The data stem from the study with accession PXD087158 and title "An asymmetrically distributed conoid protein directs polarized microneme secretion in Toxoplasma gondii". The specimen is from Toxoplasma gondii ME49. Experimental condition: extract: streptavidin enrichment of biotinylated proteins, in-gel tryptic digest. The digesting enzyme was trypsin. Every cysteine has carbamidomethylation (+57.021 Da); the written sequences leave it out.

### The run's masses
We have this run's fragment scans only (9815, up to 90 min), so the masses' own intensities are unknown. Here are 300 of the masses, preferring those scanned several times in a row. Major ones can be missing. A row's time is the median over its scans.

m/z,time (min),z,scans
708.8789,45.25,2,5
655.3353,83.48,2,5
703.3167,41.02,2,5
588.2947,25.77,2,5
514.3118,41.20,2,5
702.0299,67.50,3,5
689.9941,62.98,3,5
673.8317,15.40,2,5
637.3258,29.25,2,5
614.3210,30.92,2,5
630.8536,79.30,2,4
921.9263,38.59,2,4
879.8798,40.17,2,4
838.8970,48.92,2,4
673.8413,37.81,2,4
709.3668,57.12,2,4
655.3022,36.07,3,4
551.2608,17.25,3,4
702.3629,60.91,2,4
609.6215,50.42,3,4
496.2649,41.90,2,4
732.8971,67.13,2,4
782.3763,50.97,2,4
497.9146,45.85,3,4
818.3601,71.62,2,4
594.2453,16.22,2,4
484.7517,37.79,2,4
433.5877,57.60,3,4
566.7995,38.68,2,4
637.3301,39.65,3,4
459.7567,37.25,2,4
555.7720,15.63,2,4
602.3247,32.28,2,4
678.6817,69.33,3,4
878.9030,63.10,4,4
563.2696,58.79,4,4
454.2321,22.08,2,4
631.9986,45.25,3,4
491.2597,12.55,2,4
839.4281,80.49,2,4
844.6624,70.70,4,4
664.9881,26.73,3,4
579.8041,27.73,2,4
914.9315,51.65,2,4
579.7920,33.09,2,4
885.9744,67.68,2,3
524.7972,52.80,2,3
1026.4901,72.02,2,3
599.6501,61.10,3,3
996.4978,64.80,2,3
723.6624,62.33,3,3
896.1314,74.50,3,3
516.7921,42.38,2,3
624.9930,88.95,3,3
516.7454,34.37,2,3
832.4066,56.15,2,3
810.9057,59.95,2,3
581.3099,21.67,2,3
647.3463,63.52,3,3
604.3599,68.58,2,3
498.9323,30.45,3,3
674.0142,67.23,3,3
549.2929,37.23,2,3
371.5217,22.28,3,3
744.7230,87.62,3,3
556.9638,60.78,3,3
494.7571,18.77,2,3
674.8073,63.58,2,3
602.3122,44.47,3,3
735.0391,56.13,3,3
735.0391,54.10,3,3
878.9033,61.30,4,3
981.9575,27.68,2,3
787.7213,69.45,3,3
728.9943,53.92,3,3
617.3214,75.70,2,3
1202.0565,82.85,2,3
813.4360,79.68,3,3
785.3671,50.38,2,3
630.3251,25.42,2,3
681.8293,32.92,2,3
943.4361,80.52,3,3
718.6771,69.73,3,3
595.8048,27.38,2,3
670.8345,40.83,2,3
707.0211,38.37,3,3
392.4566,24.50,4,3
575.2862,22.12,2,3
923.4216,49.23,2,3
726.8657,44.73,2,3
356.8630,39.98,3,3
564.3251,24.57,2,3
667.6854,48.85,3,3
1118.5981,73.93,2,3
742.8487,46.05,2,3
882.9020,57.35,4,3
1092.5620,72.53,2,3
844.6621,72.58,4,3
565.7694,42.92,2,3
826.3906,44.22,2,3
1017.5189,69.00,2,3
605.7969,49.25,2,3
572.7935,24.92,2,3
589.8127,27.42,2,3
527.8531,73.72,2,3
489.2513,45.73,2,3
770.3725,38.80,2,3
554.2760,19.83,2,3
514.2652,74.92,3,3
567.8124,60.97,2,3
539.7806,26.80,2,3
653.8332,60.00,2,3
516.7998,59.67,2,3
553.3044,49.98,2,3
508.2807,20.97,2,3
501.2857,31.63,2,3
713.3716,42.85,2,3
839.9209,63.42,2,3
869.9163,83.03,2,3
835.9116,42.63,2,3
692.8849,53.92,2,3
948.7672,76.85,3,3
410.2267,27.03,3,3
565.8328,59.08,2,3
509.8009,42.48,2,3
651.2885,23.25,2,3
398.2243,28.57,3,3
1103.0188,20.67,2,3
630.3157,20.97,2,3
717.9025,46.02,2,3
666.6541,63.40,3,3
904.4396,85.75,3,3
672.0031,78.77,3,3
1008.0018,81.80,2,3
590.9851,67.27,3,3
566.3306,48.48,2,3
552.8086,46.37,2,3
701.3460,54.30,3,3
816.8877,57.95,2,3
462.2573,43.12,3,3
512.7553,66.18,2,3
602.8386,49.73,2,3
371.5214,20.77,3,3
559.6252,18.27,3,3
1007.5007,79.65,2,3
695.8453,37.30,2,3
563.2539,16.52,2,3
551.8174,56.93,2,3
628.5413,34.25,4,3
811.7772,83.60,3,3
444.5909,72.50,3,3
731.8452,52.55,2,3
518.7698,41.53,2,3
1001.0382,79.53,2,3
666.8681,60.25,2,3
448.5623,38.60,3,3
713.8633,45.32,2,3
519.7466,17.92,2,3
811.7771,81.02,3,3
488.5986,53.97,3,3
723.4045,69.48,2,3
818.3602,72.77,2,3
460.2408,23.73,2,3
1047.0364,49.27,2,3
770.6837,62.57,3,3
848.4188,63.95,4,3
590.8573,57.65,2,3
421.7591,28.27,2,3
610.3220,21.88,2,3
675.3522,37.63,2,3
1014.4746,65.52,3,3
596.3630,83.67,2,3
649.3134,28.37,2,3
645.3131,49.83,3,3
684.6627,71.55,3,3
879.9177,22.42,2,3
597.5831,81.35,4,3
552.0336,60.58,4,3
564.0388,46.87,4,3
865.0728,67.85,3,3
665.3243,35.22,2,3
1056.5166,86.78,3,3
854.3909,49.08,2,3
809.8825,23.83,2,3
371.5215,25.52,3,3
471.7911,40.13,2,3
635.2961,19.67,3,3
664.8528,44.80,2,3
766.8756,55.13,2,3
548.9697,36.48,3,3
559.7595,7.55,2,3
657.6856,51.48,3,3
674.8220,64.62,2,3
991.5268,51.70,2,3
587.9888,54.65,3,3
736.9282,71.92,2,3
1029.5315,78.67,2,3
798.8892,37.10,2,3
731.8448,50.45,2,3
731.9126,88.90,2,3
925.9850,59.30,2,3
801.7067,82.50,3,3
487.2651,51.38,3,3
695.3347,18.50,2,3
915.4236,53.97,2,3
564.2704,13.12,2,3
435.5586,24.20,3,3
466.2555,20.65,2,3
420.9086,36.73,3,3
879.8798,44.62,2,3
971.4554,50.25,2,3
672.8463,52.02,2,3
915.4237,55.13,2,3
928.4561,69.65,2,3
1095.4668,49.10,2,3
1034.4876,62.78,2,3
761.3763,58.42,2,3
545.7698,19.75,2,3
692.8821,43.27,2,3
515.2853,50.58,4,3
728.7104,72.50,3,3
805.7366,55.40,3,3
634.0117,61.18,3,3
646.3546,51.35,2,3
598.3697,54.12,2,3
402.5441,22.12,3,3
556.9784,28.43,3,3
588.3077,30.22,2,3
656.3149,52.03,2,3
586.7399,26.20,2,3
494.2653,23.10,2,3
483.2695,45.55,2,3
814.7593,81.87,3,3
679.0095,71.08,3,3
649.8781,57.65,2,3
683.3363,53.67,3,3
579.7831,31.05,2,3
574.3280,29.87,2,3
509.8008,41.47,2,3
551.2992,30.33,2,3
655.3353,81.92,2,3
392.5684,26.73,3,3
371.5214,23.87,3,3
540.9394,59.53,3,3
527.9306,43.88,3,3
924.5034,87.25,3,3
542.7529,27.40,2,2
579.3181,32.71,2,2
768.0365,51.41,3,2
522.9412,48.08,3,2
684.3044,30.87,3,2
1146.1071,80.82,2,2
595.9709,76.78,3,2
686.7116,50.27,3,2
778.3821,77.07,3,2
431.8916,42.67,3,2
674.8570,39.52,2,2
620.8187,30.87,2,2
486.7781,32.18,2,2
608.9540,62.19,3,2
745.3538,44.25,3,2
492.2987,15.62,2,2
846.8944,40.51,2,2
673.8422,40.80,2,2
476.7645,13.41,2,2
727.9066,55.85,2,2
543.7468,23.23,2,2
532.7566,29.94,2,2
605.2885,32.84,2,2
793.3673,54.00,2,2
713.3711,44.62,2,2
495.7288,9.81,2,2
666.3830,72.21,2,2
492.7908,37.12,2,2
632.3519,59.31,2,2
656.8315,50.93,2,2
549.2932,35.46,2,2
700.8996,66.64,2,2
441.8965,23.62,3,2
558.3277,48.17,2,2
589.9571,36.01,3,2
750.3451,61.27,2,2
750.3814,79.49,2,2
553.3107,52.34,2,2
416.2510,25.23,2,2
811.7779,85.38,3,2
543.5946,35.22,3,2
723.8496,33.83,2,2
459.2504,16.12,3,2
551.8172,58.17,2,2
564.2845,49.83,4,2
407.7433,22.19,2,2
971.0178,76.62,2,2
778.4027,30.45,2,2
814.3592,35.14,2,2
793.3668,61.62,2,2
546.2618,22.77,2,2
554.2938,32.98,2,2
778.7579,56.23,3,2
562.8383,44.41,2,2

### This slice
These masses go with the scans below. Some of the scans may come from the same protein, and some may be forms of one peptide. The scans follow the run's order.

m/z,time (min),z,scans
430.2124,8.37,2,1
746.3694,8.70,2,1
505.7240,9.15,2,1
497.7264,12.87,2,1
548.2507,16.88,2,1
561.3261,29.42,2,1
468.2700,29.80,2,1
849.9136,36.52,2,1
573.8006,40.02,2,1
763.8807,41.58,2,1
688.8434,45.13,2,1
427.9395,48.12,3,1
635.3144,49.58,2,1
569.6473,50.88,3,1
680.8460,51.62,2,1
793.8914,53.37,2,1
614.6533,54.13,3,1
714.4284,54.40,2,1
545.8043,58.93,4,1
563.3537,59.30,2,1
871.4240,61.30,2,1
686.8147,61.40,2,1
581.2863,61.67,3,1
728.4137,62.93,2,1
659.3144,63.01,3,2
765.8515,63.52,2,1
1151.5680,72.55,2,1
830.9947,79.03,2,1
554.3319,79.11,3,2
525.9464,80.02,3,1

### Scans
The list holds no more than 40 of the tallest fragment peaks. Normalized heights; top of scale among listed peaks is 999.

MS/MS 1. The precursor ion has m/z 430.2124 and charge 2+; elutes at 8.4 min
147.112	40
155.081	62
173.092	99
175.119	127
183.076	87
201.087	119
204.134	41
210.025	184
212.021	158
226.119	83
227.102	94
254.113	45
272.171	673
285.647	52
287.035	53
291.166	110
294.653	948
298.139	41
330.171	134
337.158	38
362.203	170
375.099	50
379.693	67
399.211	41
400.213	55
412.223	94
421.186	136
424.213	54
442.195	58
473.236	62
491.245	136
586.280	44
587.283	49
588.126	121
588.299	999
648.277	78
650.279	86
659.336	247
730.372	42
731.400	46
Marked peaks: y1+ = 147.112; y2+ = 204.134; y3+ = 291.166; y4+ = 362.203; y5+ = 491.245; y6+ = 588.299; y6++ = 294.653; y7+ = 659.336; y7++ = 330.171; y8+ = 730.372; b2+ = 201.087; y5-H2O+ = 473.236; y6-H2O++ = 285.647; b2-H2O+ = 183.076; b3-H2O+ = 254.113; a2+ = 173.092; internal PE = 227.102; internal APE = 298.139; internal PEASG = 442.195
Best candidate: EAAPEASGK [0.99]
Protein: SWIRM domain-containing protein (TGME49_286920, S8FBF5)

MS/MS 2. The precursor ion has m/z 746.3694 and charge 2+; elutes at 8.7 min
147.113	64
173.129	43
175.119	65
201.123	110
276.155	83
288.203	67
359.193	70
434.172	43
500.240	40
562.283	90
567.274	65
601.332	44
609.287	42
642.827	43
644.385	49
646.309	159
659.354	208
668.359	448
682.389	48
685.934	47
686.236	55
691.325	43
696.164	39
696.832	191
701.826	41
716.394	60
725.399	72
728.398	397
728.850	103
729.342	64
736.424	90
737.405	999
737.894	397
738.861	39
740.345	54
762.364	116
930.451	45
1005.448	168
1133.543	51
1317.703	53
Marked peaks: y1+ = 147.113; y2+ = 276.155; y5+ = 562.283; y6+ = 691.325; y7+ = 762.364; y9+ = 1005.448; y10+ = 1133.543; y10++ = 567.274; y12++ = 646.309; y13++ = 696.832; b2+ = 201.123; b4+ = 359.193; b6+ = 601.332; b9+ = 930.451; y11-NH3++ = 609.287; b10-H2O++ = 500.240; a2+ = 173.129
Best candidate: VTGTKNEAESAQEK [0.99]
Protein: SWIRM domain-containing protein (TGME49_286920, S8FBF5)

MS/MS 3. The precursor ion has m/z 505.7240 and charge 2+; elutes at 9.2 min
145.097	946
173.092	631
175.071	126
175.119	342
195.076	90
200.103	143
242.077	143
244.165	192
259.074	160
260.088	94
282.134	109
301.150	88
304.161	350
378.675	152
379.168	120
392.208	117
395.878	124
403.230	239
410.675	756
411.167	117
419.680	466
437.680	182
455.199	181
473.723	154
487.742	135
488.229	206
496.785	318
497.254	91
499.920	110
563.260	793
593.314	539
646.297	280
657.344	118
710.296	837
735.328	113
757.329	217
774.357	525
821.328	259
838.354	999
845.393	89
Marked peaks: y1+ = 175.119; y2+ = 304.161; y3+ = 403.230; y4+ = 563.260; y4++ = 282.134; y5+ = 710.296; y6+ = 838.354; y6++ = 419.680; y7++ = 455.199; b2+ = 173.092; b3+ = 301.150; y5-CH4SO+ = 646.297; y6-CH4SO+ = 774.357; y6-NH3+ = 821.328; y6-H2O++ = 410.675; y6-NH3++ = 411.167; y7-CH4SO+ = 845.393; a2+ = 145.097; precursor-CH4SO++ = 473.723; internal AQ = 200.103
Best candidate: TAQM[+15.9949]CVER [0.99]
Protein: SWIRM domain-containing protein (TGME49_286920, S8FBF5)

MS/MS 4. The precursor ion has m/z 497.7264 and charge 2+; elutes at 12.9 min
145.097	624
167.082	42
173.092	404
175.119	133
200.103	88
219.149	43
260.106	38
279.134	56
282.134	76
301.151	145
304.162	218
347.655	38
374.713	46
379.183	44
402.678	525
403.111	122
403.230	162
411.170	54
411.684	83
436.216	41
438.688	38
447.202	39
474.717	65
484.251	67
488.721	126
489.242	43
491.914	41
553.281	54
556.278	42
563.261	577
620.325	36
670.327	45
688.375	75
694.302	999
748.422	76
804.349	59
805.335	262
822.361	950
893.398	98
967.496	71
Relative to scan 3, the neutral mass is about 16.00 Da lighter. Recurring here: that scan's b2+, b3+, y1+, y2+, y3+, y4+ and y4++. Moved by the same mass, divided by the ion's charge: that scan's y5+ to 694.302, y6+ to 822.361, y6++ to 411.684, y7++ to 447.202.
Marked peaks: y1+ = 175.119; y2+ = 304.162; y3+ = 403.230; y4+ = 563.261; y4++ = 282.134; y5+ = 694.302; y5++ = 347.655; y6+ = 822.361; y6++ = 411.684; y7+ = 893.398; y7++ = 447.202; b2+ = 173.092; b3+ = 301.151; y6-H2O+ = 804.349; y6-NH3+ = 805.335; y6-H2O++ = 402.678; y7-NH3++ = 438.688; a2+ = 145.097; precursor-H2O++ = 488.721; internal AQ = 200.103; internal QM = 260.106
Best candidate: TAQMCVER [0.99]
Protein: SWIRM domain-containing protein (TGME49_286920, S8FBF5)

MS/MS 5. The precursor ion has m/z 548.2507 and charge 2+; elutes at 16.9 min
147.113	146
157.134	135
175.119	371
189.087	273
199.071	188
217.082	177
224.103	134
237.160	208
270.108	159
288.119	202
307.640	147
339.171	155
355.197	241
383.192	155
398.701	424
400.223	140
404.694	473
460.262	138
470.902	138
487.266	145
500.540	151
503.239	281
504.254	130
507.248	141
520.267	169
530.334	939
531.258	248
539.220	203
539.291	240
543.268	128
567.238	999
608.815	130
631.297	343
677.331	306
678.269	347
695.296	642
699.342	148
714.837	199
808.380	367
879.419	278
Marked peaks: y1+ = 175.119; y4+ = 567.238; y5+ = 695.296; y6+ = 808.380; y6++ = 404.694; y7+ = 879.419; b2+ = 217.082; b3+ = 288.119; y4-CH4SO+ = 503.239; y5-CH4SO+ = 631.297; y5-NH3+ = 678.269; b2-H2O+ = 199.071; b3-H2O+ = 270.108; b4-H2O+ = 383.192; a2+ = 189.087
Best candidate: ESALQNMM[+15.9949]R [0.50] / ESALQNM[+15.9949]MR [0.45]
These differ only in where the modification sits.
Protein: signal-recognition-particle GTPase (TGME49_313100, A0A125YIZ8)

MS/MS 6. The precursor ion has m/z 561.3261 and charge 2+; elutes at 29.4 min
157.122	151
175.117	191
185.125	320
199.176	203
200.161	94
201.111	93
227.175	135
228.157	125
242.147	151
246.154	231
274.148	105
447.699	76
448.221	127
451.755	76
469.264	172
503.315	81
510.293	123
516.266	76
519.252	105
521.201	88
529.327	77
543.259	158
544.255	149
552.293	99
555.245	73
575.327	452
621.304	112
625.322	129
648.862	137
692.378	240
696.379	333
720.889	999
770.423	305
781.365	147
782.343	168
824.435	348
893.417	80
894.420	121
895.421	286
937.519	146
Marked peaks: y1+ = 175.117; y6+ = 696.379; y7+ = 824.435; y8+ = 937.519; y8++ = 469.264; b2+ = 185.125
Best candidate: ALLQADVHVR [0.90]
Protein: signal-recognition-particle GTPase (TGME49_313100, A0A125YIZ8)

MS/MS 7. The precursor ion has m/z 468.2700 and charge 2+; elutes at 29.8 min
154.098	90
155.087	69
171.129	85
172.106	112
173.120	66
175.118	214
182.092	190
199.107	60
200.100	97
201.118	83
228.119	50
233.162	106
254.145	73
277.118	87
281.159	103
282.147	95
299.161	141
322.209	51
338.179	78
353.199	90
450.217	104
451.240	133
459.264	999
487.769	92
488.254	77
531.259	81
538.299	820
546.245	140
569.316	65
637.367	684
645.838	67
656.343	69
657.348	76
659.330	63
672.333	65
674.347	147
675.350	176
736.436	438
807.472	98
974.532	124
Marked peaks: y1+ = 175.118; y2+ = 338.179; y4+ = 538.299; y5+ = 637.367; y6+ = 736.436; y7+ = 807.472; b2+ = 200.100; b2-H2O+ = 182.092; b3-H2O+ = 281.159; b3-NH3+ = 282.147; a2+ = 172.106; precursor-H2O++ = 459.264
Best candidate: QAVVSLYR [0.99]
Protein: SWIRM domain-containing protein (TGME49_286920, S8FBF5)

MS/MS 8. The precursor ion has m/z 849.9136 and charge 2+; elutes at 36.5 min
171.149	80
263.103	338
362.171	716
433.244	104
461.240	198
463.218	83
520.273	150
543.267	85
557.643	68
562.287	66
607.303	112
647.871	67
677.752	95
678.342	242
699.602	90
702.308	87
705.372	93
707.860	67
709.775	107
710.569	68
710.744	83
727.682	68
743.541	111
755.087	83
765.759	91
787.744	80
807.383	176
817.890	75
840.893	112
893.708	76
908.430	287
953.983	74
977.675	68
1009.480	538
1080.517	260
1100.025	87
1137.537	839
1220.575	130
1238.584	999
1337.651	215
Marked peaks: y6+ = 520.273; y7+ = 607.303; y8+ = 678.342; y9+ = 807.383; y10+ = 908.430; y11+ = 1009.480; y12+ = 1080.517; y13+ = 1137.537; y14+ = 1238.584; y15+ = 1337.651; b2+ = 263.103; b3+ = 362.171; b4+ = 461.240; b5+ = 562.287; y14-H2O+ = 1220.575; a4+ = 433.244
Best candidate: FDVVTGATTEASGTGASK [0.99]
Protein: signal-recognition-particle GTPase (TGME49_313100, A0A125YIZ8)

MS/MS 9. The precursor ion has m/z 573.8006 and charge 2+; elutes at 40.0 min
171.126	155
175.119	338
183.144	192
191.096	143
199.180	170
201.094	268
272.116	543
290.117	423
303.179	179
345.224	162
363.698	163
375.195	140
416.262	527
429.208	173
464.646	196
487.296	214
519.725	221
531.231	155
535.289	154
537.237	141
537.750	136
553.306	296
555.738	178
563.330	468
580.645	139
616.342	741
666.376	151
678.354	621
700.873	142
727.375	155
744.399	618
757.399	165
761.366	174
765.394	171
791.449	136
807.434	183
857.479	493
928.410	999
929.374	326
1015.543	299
Marked peaks: y1+ = 175.119; y2+ = 303.179; y3+ = 416.262; y4+ = 487.296; y5+ = 616.342; y6+ = 744.399; y7+ = 857.479; b3+ = 290.117; y6-NH3+ = 727.375; y6-H2O++ = 363.698
Best candidate: MSALQEALQR [0.99]
Protein: H/ACA ribonucleoprotein complex non-core subunit NAF1 (TGME49_289510, S8G895)

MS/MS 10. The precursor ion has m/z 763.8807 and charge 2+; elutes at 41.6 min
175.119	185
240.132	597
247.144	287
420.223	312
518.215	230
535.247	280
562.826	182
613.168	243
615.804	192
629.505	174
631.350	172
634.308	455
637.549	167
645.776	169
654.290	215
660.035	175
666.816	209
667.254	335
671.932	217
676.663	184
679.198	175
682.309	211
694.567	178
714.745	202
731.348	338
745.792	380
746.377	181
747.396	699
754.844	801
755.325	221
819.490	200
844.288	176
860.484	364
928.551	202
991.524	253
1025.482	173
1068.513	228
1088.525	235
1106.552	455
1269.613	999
Marked peaks: y1+ = 175.119; y4+ = 420.223; y5+ = 535.247; y7+ = 747.396; y8+ = 860.484; y9+ = 991.524; y10+ = 1106.552; y11+ = 1269.613; b2-H2O+ = 240.132
Best candidate: EKYDMIIVDTSGR [0.99]
Protein: signal-recognition-particle GTPase (TGME49_313100, A0A125YIZ8)

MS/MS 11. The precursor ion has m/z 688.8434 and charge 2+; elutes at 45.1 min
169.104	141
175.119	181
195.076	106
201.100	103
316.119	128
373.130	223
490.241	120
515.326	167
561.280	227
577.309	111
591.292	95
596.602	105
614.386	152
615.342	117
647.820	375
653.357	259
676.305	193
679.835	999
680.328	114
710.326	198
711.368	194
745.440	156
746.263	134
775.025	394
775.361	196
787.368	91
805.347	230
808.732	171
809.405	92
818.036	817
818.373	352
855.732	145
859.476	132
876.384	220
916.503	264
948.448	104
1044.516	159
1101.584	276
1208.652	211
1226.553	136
Marked peaks: y1+ = 175.119; y4+ = 515.326; y6+ = 745.440; y7+ = 859.476; y8+ = 916.503; y11+ = 1101.584; b8-NH3+ = 746.263; precursor-H2O++ = 679.835; precursor-NH3++ = 680.328
Best candidate: QM[+15.9949]GGAGNMVNLLR [0.99]
Protein: signal-recognition-particle GTPase (TGME49_313100, A0A125YIZ8)

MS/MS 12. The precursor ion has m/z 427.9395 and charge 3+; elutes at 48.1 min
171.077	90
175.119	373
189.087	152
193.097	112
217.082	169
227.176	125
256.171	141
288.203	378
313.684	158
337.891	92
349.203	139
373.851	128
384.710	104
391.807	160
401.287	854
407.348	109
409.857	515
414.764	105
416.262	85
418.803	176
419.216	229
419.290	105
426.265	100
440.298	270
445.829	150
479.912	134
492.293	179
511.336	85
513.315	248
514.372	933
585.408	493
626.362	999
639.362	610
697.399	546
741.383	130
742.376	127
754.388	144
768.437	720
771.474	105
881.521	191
Marked peaks: y1+ = 175.119; y2+ = 288.203; y3+ = 401.287; y4+ = 514.372; y5+ = 585.408; y7+ = 771.474; b4+ = 440.298; b5+ = 511.336; b5++ = 256.171; b6+ = 626.362; b6++ = 313.684; b7+ = 697.399; b7++ = 349.203; b8+ = 768.437; b9+ = 881.521; internal LL = 227.176
Best candidate: RVIAADAALLLR [0.99]
Protein: SWIRM domain-containing protein (TGME49_286920, S8FBF5)

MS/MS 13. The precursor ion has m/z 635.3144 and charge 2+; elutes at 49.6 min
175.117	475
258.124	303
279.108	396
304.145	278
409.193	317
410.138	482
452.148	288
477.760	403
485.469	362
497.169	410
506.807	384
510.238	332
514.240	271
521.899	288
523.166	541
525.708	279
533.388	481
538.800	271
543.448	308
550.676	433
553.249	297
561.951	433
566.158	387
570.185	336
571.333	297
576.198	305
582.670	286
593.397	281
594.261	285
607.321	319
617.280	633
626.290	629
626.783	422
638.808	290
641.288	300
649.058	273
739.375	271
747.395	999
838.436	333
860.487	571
Relative to scan 10, this peptide measures about 257.13 Da lighter. Recurring here: that scan's y1+, y7+ and y8+.
Marked peaks: y1+ = 175.117; y7+ = 747.395; y8+ = 860.487; b3+ = 410.138; y6-NH3+ = 617.280
Best candidate: YDMIIVDTSGR [0.90]
Protein: signal-recognition-particle GTPase (TGME49_313100, A0A125YIZ8)

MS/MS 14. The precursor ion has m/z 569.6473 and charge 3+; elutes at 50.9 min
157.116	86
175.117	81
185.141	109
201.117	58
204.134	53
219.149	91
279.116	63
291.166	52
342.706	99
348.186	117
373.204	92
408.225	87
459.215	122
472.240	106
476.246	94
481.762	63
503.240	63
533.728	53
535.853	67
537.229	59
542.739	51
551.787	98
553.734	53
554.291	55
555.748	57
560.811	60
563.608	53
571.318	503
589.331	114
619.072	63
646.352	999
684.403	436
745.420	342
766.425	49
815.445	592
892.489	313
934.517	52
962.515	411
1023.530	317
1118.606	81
Marked peaks: y2+ = 204.134; y3+ = 291.166; y4+ = 348.186; y5+ = 476.246; y6+ = 589.331; y7+ = 646.352; y8+ = 745.420; y9+ = 892.489; y10+ = 1023.530; b6+ = 571.318; b7+ = 684.403; b7++ = 342.706; b8+ = 815.445; b8++ = 408.225; b9+ = 962.515; b9++ = 481.762; b11+ = 1118.606; y5-NH3+ = 459.215; b6-NH3+ = 554.291; a9+ = 934.517; internal MF = 279.116
Best candidate: KGATNVIMFVGLQGSGK [0.99]
Protein: signal-recognition-particle GTPase (TGME49_313100, A0A125YIZ8)

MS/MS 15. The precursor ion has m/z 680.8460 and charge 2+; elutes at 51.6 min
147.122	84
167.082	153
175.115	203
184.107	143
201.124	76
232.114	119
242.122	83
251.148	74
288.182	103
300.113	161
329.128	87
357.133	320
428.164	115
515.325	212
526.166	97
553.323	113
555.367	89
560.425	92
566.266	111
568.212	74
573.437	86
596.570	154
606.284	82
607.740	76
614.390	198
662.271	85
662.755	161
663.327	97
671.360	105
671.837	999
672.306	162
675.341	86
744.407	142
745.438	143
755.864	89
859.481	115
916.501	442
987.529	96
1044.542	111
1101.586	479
Relative to scan 11, this peptide measures about 15.99 Da lighter. Recurring here: that scan's y1+, y4+, y6+, y7+, y8+ and y11+.
Marked peaks: y1+ = 175.115; y4+ = 515.325; y5+ = 614.390; y6+ = 745.438; y7+ = 859.481; y8+ = 916.501; y9+ = 987.529; y10+ = 1044.542; y11+ = 1101.586; b5-NH3+ = 428.164; a2+ = 232.114; precursor-H2O++ = 671.837
Best candidate: QMGGAGNMVNLLR [0.99]
Protein: signal-recognition-particle GTPase (TGME49_313100, A0A125YIZ8)

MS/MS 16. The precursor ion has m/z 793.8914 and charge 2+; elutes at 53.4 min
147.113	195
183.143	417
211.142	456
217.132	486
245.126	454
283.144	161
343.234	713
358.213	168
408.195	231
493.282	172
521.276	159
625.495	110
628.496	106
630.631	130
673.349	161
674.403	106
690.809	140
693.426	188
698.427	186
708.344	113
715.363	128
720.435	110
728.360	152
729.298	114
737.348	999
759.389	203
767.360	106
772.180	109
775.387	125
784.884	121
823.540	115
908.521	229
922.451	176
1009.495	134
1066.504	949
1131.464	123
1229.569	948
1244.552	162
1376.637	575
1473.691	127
Marked peaks: y1+ = 147.113; y3+ = 343.234; y7+ = 759.389; y8+ = 922.451; y10+ = 1066.504; y11+ = 1229.569; y12+ = 1376.637; y13+ = 1473.691; y13++ = 737.348; b2+ = 211.142; b3+ = 358.213; b4+ = 521.276; b11+ = 1244.552; a4+ = 493.282; precursor-H2O++ = 784.884; internal PFY = 408.195
Best candidate: IPFYGSYTEADPVK [0.99]
Protein: signal-recognition-particle GTPase (TGME49_313100, A0A125YIZ8)

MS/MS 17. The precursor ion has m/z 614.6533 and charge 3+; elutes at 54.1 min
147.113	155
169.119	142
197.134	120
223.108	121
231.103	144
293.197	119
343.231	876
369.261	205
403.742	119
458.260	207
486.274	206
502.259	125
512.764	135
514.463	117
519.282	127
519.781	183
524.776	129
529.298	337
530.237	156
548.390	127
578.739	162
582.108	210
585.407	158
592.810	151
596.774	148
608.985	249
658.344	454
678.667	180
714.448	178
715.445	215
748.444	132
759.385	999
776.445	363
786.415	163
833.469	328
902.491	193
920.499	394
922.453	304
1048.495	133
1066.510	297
Against scan 16, the neutral mass is about 255.17 Da heavier. Recurring here: that scan's y1+, y3+, y7+, y8+ and y10+. Moved by the same mass: that scan's b4+ to 776.445 (b6+ here).
Marked peaks: y1+ = 147.113; y3+ = 343.231; y4+ = 458.260; y5+ = 529.298; y6+ = 658.344; y7+ = 759.385; y8+ = 922.453; y10+ = 1066.510; b3+ = 369.261; b6+ = 776.445; b7+ = 833.469; b8+ = 920.499; b10++ = 592.810; y10-H2O+ = 1048.495; b8-H2O+ = 902.491; precursor-NH3+++ = 608.985
Best candidate: VRIPFYGSYTEADPVK [0.99]
Protein: signal-recognition-particle GTPase (TGME49_313100, A0A125YIZ8)

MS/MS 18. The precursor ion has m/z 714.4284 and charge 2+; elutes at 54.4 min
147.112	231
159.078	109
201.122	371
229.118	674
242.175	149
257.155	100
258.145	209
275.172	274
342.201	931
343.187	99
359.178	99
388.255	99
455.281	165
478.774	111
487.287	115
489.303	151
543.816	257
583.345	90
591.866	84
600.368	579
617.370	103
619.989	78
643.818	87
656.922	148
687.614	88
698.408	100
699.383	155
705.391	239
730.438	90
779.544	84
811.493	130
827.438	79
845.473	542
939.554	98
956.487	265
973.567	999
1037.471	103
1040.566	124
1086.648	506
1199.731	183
Marked peaks: y1+ = 147.112; y2+ = 275.172; y3+ = 388.255; y4+ = 489.303; y5+ = 617.370; y6+ = 730.438; y7+ = 845.473; y8+ = 973.567; y8++ = 487.287; y9+ = 1086.648; y10+ = 1199.731; y10++ = 600.368; y11++ = 656.922; b2+ = 229.118; b3+ = 342.201; b4+ = 455.281; b6+ = 698.408; b7+ = 811.493; b8+ = 939.554; y2-NH3+ = 258.145; y8-NH3++ = 478.774; y10-NH3++ = 591.866; a2+ = 201.122
Best candidate: DILLKDIQTLQK [0.99]
Protein: SWIRM domain-containing protein (TGME49_286920, S8FBF5)

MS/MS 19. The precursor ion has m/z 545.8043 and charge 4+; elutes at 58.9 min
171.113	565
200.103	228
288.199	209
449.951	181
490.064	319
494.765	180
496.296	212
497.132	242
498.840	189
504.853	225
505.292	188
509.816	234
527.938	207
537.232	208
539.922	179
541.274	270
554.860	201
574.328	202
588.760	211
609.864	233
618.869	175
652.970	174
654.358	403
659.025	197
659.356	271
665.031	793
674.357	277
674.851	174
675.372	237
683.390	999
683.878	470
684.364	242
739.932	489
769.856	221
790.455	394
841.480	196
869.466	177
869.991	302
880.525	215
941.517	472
Marked peaks: y4+ = 541.274; y5+ = 654.358; y7+ = 880.525; y10++ = 618.869; y11++ = 683.390; y12++ = 739.932; y13++ = 790.455; y17++ = 941.517; b2+ = 171.113; y8-NH3++ = 496.296; y10-H2O++ = 609.864
Best candidate: VAQGSGTTLEEVKLLLEQHK [0.90]
Protein: signal-recognition-particle GTPase (TGME49_313100, A0A125YIZ8)

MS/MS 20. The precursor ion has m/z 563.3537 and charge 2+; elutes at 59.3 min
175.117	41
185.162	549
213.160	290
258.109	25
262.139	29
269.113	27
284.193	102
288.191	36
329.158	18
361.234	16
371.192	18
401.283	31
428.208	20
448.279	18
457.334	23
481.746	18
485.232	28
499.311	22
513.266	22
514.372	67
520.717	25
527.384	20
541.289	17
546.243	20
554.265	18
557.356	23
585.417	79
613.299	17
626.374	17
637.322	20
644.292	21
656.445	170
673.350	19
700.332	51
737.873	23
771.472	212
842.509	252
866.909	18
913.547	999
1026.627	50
Compared with scan 12, this peptide measures about 156.10 Da lighter. Shared peaks include scan 12's y1+, y3+, y4+, y5+ and y7+. Moved by the same mass: scan 12's b4+ to 284.193 (b3+ here), b7+ to 541.289 (b6+ here).
Marked peaks: y1+ = 175.117; y3+ = 401.283; y4+ = 514.372; y5+ = 585.417; y6+ = 656.445; y7+ = 771.472; y8+ = 842.509; y9+ = 913.547; y10+ = 1026.627; b2+ = 213.160; b3+ = 284.193; b6+ = 541.289; y9-H2O++ = 448.279; a2+ = 185.162; internal AAD = 258.109; internal IAAD = 371.192
Best candidate: VIAADAALLLR [0.99]
Protein: SWIRM domain-containing protein (TGME49_286920, S8FBF5)

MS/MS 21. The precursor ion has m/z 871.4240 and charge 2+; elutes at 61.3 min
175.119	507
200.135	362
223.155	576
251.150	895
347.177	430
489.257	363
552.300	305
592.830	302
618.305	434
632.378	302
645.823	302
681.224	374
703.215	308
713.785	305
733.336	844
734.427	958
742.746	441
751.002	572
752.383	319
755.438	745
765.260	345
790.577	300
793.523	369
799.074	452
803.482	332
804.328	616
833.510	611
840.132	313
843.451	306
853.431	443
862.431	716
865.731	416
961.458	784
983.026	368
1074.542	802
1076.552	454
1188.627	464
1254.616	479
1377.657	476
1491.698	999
Marked peaks: y1+ = 175.119; y11+ = 1076.552; y13+ = 1377.657; y14+ = 1491.698; b2+ = 251.150; a2+ = 223.155
Best candidate: HLNDWNEVAAFVGGGR [0.90]
Protein: SWIRM domain-containing protein (TGME49_286920, S8FBF5)

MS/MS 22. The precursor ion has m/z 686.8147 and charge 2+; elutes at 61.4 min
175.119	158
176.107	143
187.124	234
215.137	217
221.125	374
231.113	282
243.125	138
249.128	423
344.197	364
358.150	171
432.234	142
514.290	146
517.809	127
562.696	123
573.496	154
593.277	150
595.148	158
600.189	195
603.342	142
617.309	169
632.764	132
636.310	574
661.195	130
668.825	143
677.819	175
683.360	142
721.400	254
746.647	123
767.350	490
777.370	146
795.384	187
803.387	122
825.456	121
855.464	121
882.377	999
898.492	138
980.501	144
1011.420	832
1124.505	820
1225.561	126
Marked peaks: y1+ = 175.119; y5+ = 636.310; y6+ = 767.350; y7+ = 882.377; y8+ = 1011.420; y9+ = 1124.505; y10+ = 1225.561; y3-H2O+ = 432.234; b2-H2O+ = 231.113; b3-H2O+ = 344.197; internal TL = 215.137
Best candidate: FTLEDMGEQFR [0.99]
Protein: signal-recognition-particle GTPase (TGME49_313100, A0A125YIZ8)

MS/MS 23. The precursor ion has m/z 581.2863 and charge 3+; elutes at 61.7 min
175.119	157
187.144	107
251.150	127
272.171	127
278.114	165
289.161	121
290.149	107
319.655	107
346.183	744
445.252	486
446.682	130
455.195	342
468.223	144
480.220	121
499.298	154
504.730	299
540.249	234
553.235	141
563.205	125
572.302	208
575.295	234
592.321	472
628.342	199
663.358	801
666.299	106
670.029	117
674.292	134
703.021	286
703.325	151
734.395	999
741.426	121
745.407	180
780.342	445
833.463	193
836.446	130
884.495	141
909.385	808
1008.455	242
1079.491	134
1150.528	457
Marked peaks: y1+ = 175.119; y3+ = 289.161; y4+ = 346.183; y5+ = 445.252; y6+ = 592.321; y7+ = 663.358; y8+ = 734.395; y9+ = 833.463; b2+ = 251.150; b4+ = 480.220; b5+ = 666.299; b6+ = 780.342; b7+ = 909.385; b7++ = 455.195; b8+ = 1008.455; b8++ = 504.730; b9+ = 1079.491; b9++ = 540.249; b10+ = 1150.528; y6-NH3+ = 575.295; b7-NH3++ = 446.682; internal AAF = 290.149
Best candidate: HLNDWNEVAAFVGGGR [0.99]
Protein: SWIRM domain-containing protein (TGME49_286920, S8FBF5)

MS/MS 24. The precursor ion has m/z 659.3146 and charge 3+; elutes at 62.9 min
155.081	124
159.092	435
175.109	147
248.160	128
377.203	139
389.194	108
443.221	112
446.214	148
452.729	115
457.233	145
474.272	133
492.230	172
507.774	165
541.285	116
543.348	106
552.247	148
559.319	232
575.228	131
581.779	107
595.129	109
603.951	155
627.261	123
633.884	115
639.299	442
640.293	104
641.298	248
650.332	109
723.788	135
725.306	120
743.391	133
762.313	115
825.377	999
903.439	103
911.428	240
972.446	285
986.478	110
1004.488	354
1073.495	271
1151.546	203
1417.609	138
Marked peaks: y2+ = 248.160; y3+ = 377.203; y4+ = 492.230; y5+ = 639.299; y6+ = 825.377; y7+ = 972.446; y8+ = 1073.495; y11+ = 1417.609; y14++ = 911.428; b2+ = 155.081; b5+ = 559.319; b8+ = 903.439; b9+ = 1004.488; b10+ = 1151.546; b8-H2O++ = 443.221; b9-H2O+ = 986.478; W immonium = 159.092
Best candidate: GPYKLPSCTFWFDETK [0.99]
Protein: SWIRM domain-containing protein (TGME49_286920, S8FBF5)

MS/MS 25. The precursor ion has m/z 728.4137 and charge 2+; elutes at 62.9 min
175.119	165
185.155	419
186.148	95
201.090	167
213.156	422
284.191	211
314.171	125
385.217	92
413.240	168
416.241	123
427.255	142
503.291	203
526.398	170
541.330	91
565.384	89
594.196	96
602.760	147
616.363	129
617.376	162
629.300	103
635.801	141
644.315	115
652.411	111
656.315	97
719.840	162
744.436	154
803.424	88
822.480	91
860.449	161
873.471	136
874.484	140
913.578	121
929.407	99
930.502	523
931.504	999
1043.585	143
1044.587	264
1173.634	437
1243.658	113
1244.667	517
Marked peaks: y1+ = 175.119; y5+ = 503.291; y7+ = 744.436; y8+ = 873.471; y9+ = 930.502; y10+ = 1043.585; y12+ = 1243.658; b2+ = 213.156; b4+ = 413.240; internal LAE = 314.171; internal LAEL = 427.255
Best candidate: VLAELGEQISGALR [0.99]
Protein: signal-recognition-particle GTPase (TGME49_313100, A0A125YIZ8)

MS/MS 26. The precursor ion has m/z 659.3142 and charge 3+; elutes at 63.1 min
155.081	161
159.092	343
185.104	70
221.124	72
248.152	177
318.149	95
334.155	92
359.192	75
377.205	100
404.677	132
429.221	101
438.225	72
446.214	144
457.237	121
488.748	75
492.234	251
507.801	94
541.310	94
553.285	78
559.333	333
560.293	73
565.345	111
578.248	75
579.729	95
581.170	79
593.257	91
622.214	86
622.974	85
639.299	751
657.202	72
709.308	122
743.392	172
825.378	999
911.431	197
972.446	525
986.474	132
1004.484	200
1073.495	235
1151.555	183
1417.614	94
Same precursor as scan 24 and at about the same time. Shared peaks include scan 24's y3+, y4+, y5+, y6+, y7+, y8+, y11+ and y14++.
Marked peaks: y3+ = 377.205; y4+ = 492.234; y5+ = 639.299; y6+ = 825.378; y7+ = 972.446; y8+ = 1073.495; y11+ = 1417.614; y11++ = 709.308; y14++ = 911.431; b2+ = 155.081; b3+ = 318.149; b9+ = 1004.484; b10+ = 1151.555; y3-H2O+ = 359.192; y6-NH3++ = 404.677; b5-H2O+ = 541.310; b9-H2O+ = 986.474; internal FW = 334.155; W immonium = 159.092
Best candidate: GPYKLPSCTFWFDETK [0.99]
Protein: SWIRM domain-containing protein (TGME49_286920, S8FBF5)

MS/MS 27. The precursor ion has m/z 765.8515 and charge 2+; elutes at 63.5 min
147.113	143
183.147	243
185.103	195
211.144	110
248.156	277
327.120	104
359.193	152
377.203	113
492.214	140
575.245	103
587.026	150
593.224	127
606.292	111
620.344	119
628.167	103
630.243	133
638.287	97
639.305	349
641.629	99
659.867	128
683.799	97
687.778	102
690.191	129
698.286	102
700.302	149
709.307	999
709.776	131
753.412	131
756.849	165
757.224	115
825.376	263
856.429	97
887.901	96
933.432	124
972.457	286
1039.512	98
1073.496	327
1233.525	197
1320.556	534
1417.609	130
Relative to scan 26, this peptide measures about 445.23 Da lighter. The peaks in common include scan 26's y3+, y5+, y6+, y8+, y11+ and y11++.
Marked peaks: y1+ = 147.113; y3+ = 377.203; y5+ = 639.305; y6+ = 825.376; y8+ = 1073.496; y9+ = 1233.525; y10+ = 1320.556; y11+ = 1417.609; y11++ = 709.307; b2+ = 211.144; y3-H2O+ = 359.193; y11-H2O++ = 700.302; a2+ = 183.147; precursor-H2O++ = 756.849
Best candidate: LPSCTFWFDETK [0.99]
Protein: SWIRM domain-containing protein (TGME49_286920, S8FBF5)

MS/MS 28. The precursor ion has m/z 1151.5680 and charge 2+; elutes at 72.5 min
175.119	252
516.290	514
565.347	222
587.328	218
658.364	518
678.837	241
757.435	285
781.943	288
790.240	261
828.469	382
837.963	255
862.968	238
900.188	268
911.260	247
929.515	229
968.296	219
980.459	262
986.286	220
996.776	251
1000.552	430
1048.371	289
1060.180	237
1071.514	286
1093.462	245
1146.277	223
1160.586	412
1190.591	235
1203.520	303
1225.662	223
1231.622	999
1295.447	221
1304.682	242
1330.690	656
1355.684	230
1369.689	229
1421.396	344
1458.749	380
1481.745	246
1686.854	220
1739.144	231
Marked peaks: y1+ = 175.119; y6+ = 516.290; y7+ = 587.328; y8+ = 658.364; y9+ = 757.435; y10+ = 828.469; y11+ = 929.515; y12+ = 1000.552; y13+ = 1160.586; y14+ = 1231.622; y15+ = 1330.690; y16+ = 1458.749; y18+ = 1686.854; b10+ = 1071.514
Best candidate: GLIGDCDLQVACATAVAAGAAAAR [0.99]
Protein: SWIRM domain-containing protein (TGME49_286920, S8FBF5)

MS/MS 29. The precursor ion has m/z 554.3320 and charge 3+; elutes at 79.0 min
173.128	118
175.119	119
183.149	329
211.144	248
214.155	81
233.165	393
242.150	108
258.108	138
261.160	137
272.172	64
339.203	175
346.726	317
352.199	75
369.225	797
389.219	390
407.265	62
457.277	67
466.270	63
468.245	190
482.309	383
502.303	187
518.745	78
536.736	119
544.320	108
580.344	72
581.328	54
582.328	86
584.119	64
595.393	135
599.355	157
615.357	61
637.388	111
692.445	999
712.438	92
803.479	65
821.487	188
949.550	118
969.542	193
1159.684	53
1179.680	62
Marked peaks: y1+ = 175.119; y2+ = 272.172; y3+ = 369.225; y4+ = 482.309; y5+ = 595.393; y6+ = 692.445; y6++ = 346.726; y7+ = 821.487; y8+ = 949.550; y10+ = 1159.684; y10++ = 580.344; b2+ = 261.160; b3+ = 389.219; b4+ = 502.303; b5+ = 599.355; b6+ = 712.438; b8+ = 969.542; b10+ = 1179.680; y3-NH3+ = 352.199; y7-H2O+ = 803.479; y8-H2O++ = 466.270; b5-NH3+ = 582.328; a2+ = 233.165; internal LP-CO = 183.149; internal LP = 211.144; internal IQ-CO = 214.155; internal IQ = 242.150; internal QE = 258.108; internal QLP = 339.203; internal PIQE = 468.245
Best candidate: FIQLPIQEPLLPPR [0.99]
Protein: SWIRM domain-containing protein (TGME49_286920, S8FBF5)

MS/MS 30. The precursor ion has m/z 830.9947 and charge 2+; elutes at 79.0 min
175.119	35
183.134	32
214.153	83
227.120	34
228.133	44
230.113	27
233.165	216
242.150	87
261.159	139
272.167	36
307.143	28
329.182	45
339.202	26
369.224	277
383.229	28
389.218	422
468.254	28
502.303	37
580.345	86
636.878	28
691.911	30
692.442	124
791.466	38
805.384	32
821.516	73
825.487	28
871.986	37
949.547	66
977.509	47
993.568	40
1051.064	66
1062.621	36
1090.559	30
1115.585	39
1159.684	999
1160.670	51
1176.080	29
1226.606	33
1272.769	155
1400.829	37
The same neutral mass as scan 29, in a different charge state and at about the same time. Shared peaks include that scan's b4+, y1+, y2+, y3+, y6+, y8+, y10+ and y10++.
Marked peaks: y1+ = 175.119; y2+ = 272.167; y3+ = 369.224; y6+ = 692.442; y8+ = 949.547; y9+ = 1062.621; y10+ = 1159.684; y10++ = 580.345; y11+ = 1272.769; y11++ = 636.878; y12+ = 1400.829; b2+ = 261.159; b3+ = 389.218; b4+ = 502.303; y12-H2O++ = 691.911; a2+ = 233.165; internal IQ-CO = 214.153; internal IQ = 242.150; internal QLP = 339.202
Best candidate: FIQLPIQEPLLPPR [0.99]
Protein: SWIRM domain-containing protein (TGME49_286920, S8FBF5)

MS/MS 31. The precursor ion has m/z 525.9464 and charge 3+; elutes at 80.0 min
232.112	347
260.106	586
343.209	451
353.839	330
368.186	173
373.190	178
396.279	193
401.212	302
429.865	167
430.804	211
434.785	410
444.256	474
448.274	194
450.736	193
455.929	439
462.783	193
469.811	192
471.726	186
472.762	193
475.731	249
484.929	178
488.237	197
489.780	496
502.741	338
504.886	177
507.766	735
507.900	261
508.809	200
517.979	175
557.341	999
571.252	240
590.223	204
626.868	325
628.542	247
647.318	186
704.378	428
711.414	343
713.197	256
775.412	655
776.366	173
Marked peaks: y3+ = 343.209; y4+ = 444.256; y5+ = 557.341; y6+ = 704.378; y7+ = 775.412; b2+ = 260.106; b3+ = 373.190; y7-CH4SO+ = 711.414; b5-H2O+ = 571.252; a2+ = 232.112
Best candidate: CVISEIVAM[+15.9949]LTPAR [0.99]
Protein: signal-recognition-particle GTPase (TGME49_313100, A0A125YIZ8)

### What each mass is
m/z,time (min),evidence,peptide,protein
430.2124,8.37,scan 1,EAAPEASGK,SWIRM domain-containing protein (S8FBF5)
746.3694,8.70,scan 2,VTGTKNEAESAQEK,SWIRM domain-containing protein (S8FBF5)
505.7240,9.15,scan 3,TAQM[+15.9949]CVER,SWIRM domain-containing protein (S8FBF5)
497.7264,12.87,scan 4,TAQMCVER,SWIRM domain-containing protein (S8FBF5)
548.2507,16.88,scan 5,ESALQNMM[+15.9949]R (site uncertain),signal-recognition-particle GTPase (A0A125YIZ8)
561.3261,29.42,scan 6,ALLQADVHVR,signal-recognition-particle GTPase (A0A125YIZ8)
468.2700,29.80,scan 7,QAVVSLYR,SWIRM domain-containing protein (S8FBF5)
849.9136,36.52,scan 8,FDVVTGATTEASGTGASK,signal-recognition-particle GTPase (A0A125YIZ8)
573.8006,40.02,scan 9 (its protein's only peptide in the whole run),MSALQEALQR,H/ACA ribonucleoprotein complex non-core subunit NAF1 (S8G895) (rests on one peptide)
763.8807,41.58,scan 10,EKYDMIIVDTSGR,signal-recognition-particle GTPase (A0A125YIZ8)
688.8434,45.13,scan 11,QM[+15.9949]GGAGNMVNLLR,signal-recognition-particle GTPase (A0A125YIZ8)
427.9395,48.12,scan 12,RVIAADAALLLR,SWIRM domain-containing protein (S8FBF5)
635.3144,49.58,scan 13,YDMIIVDTSGR,signal-recognition-particle GTPase (A0A125YIZ8)
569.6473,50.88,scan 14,KGATNVIMFVGLQGSGK,signal-recognition-particle GTPase (A0A125YIZ8)
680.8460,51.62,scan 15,QMGGAGNMVNLLR,signal-recognition-particle GTPase (A0A125YIZ8)
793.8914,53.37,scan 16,IPFYGSYTEADPVK,signal-recognition-particle GTPase (A0A125YIZ8)
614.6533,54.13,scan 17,VRIPFYGSYTEADPVK,signal-recognition-particle GTPase (A0A125YIZ8)
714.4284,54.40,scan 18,DILLKDIQTLQK,SWIRM domain-containing protein (S8FBF5)
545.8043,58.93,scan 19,VAQGSGTTLEEVKLLLEQHK,signal-recognition-particle GTPase (A0A125YIZ8)
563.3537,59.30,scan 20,VIAADAALLLR,SWIRM domain-containing protein (S8FBF5)
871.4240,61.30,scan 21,HLNDWNEVAAFVGGGR,SWIRM domain-containing protein (S8FBF5)
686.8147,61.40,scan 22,FTLEDMGEQFR,signal-recognition-particle GTPase (A0A125YIZ8)
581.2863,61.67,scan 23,HLNDWNEVAAFVGGGR,SWIRM domain-containing protein (S8FBF5)
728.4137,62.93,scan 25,VLAELGEQISGALR,signal-recognition-particle GTPase (A0A125YIZ8)
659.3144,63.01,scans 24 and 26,GPYKLPSCTFWFDETK,SWIRM domain-containing protein (S8FBF5)
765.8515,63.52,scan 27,LPSCTFWFDETK,SWIRM domain-containing protein (S8FBF5)
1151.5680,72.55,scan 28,GLIGDCDLQVACATAVAAGAAAAR,SWIRM domain-containing protein (S8FBF5)
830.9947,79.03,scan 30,FIQLPIQEPLLPPR,SWIRM domain-containing protein (S8FBF5)
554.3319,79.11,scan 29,FIQLPIQEPLLPPR,SWIRM domain-containing protein (S8FBF5)
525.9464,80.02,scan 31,CVISEIVAM[+15.9949]LTPAR,signal-recognition-particle GTPase (A0A125YIZ8)

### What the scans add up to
- Scans 1, 2, 3, 4, 7, 12, 18, 20, 21, 23, 24, 26, 27, 28, 29 and 30: 12 peptides of SWIRM domain-containing protein (TGME49_286920, S8FBF5). These scans cover residues 264-279, 311-318, 332-343, 372-383, 509-546, 618-626, 637-650 and 681-704 of its 780 residues.
- Scans 5, 6, 8, 10, 11, 13, 14, 15, 16, 17, 19, 22, 25 and 31: 13 peptides of signal-recognition-particle GTPase (TGME49_313100, A0A125YIZ8). These scans cover residues 2-15, 38-47, 109-126, 150-163, 170-186, 227-242, 254-266, 400-410, 474-493, 510-518 and 538-550 of its 582 residues.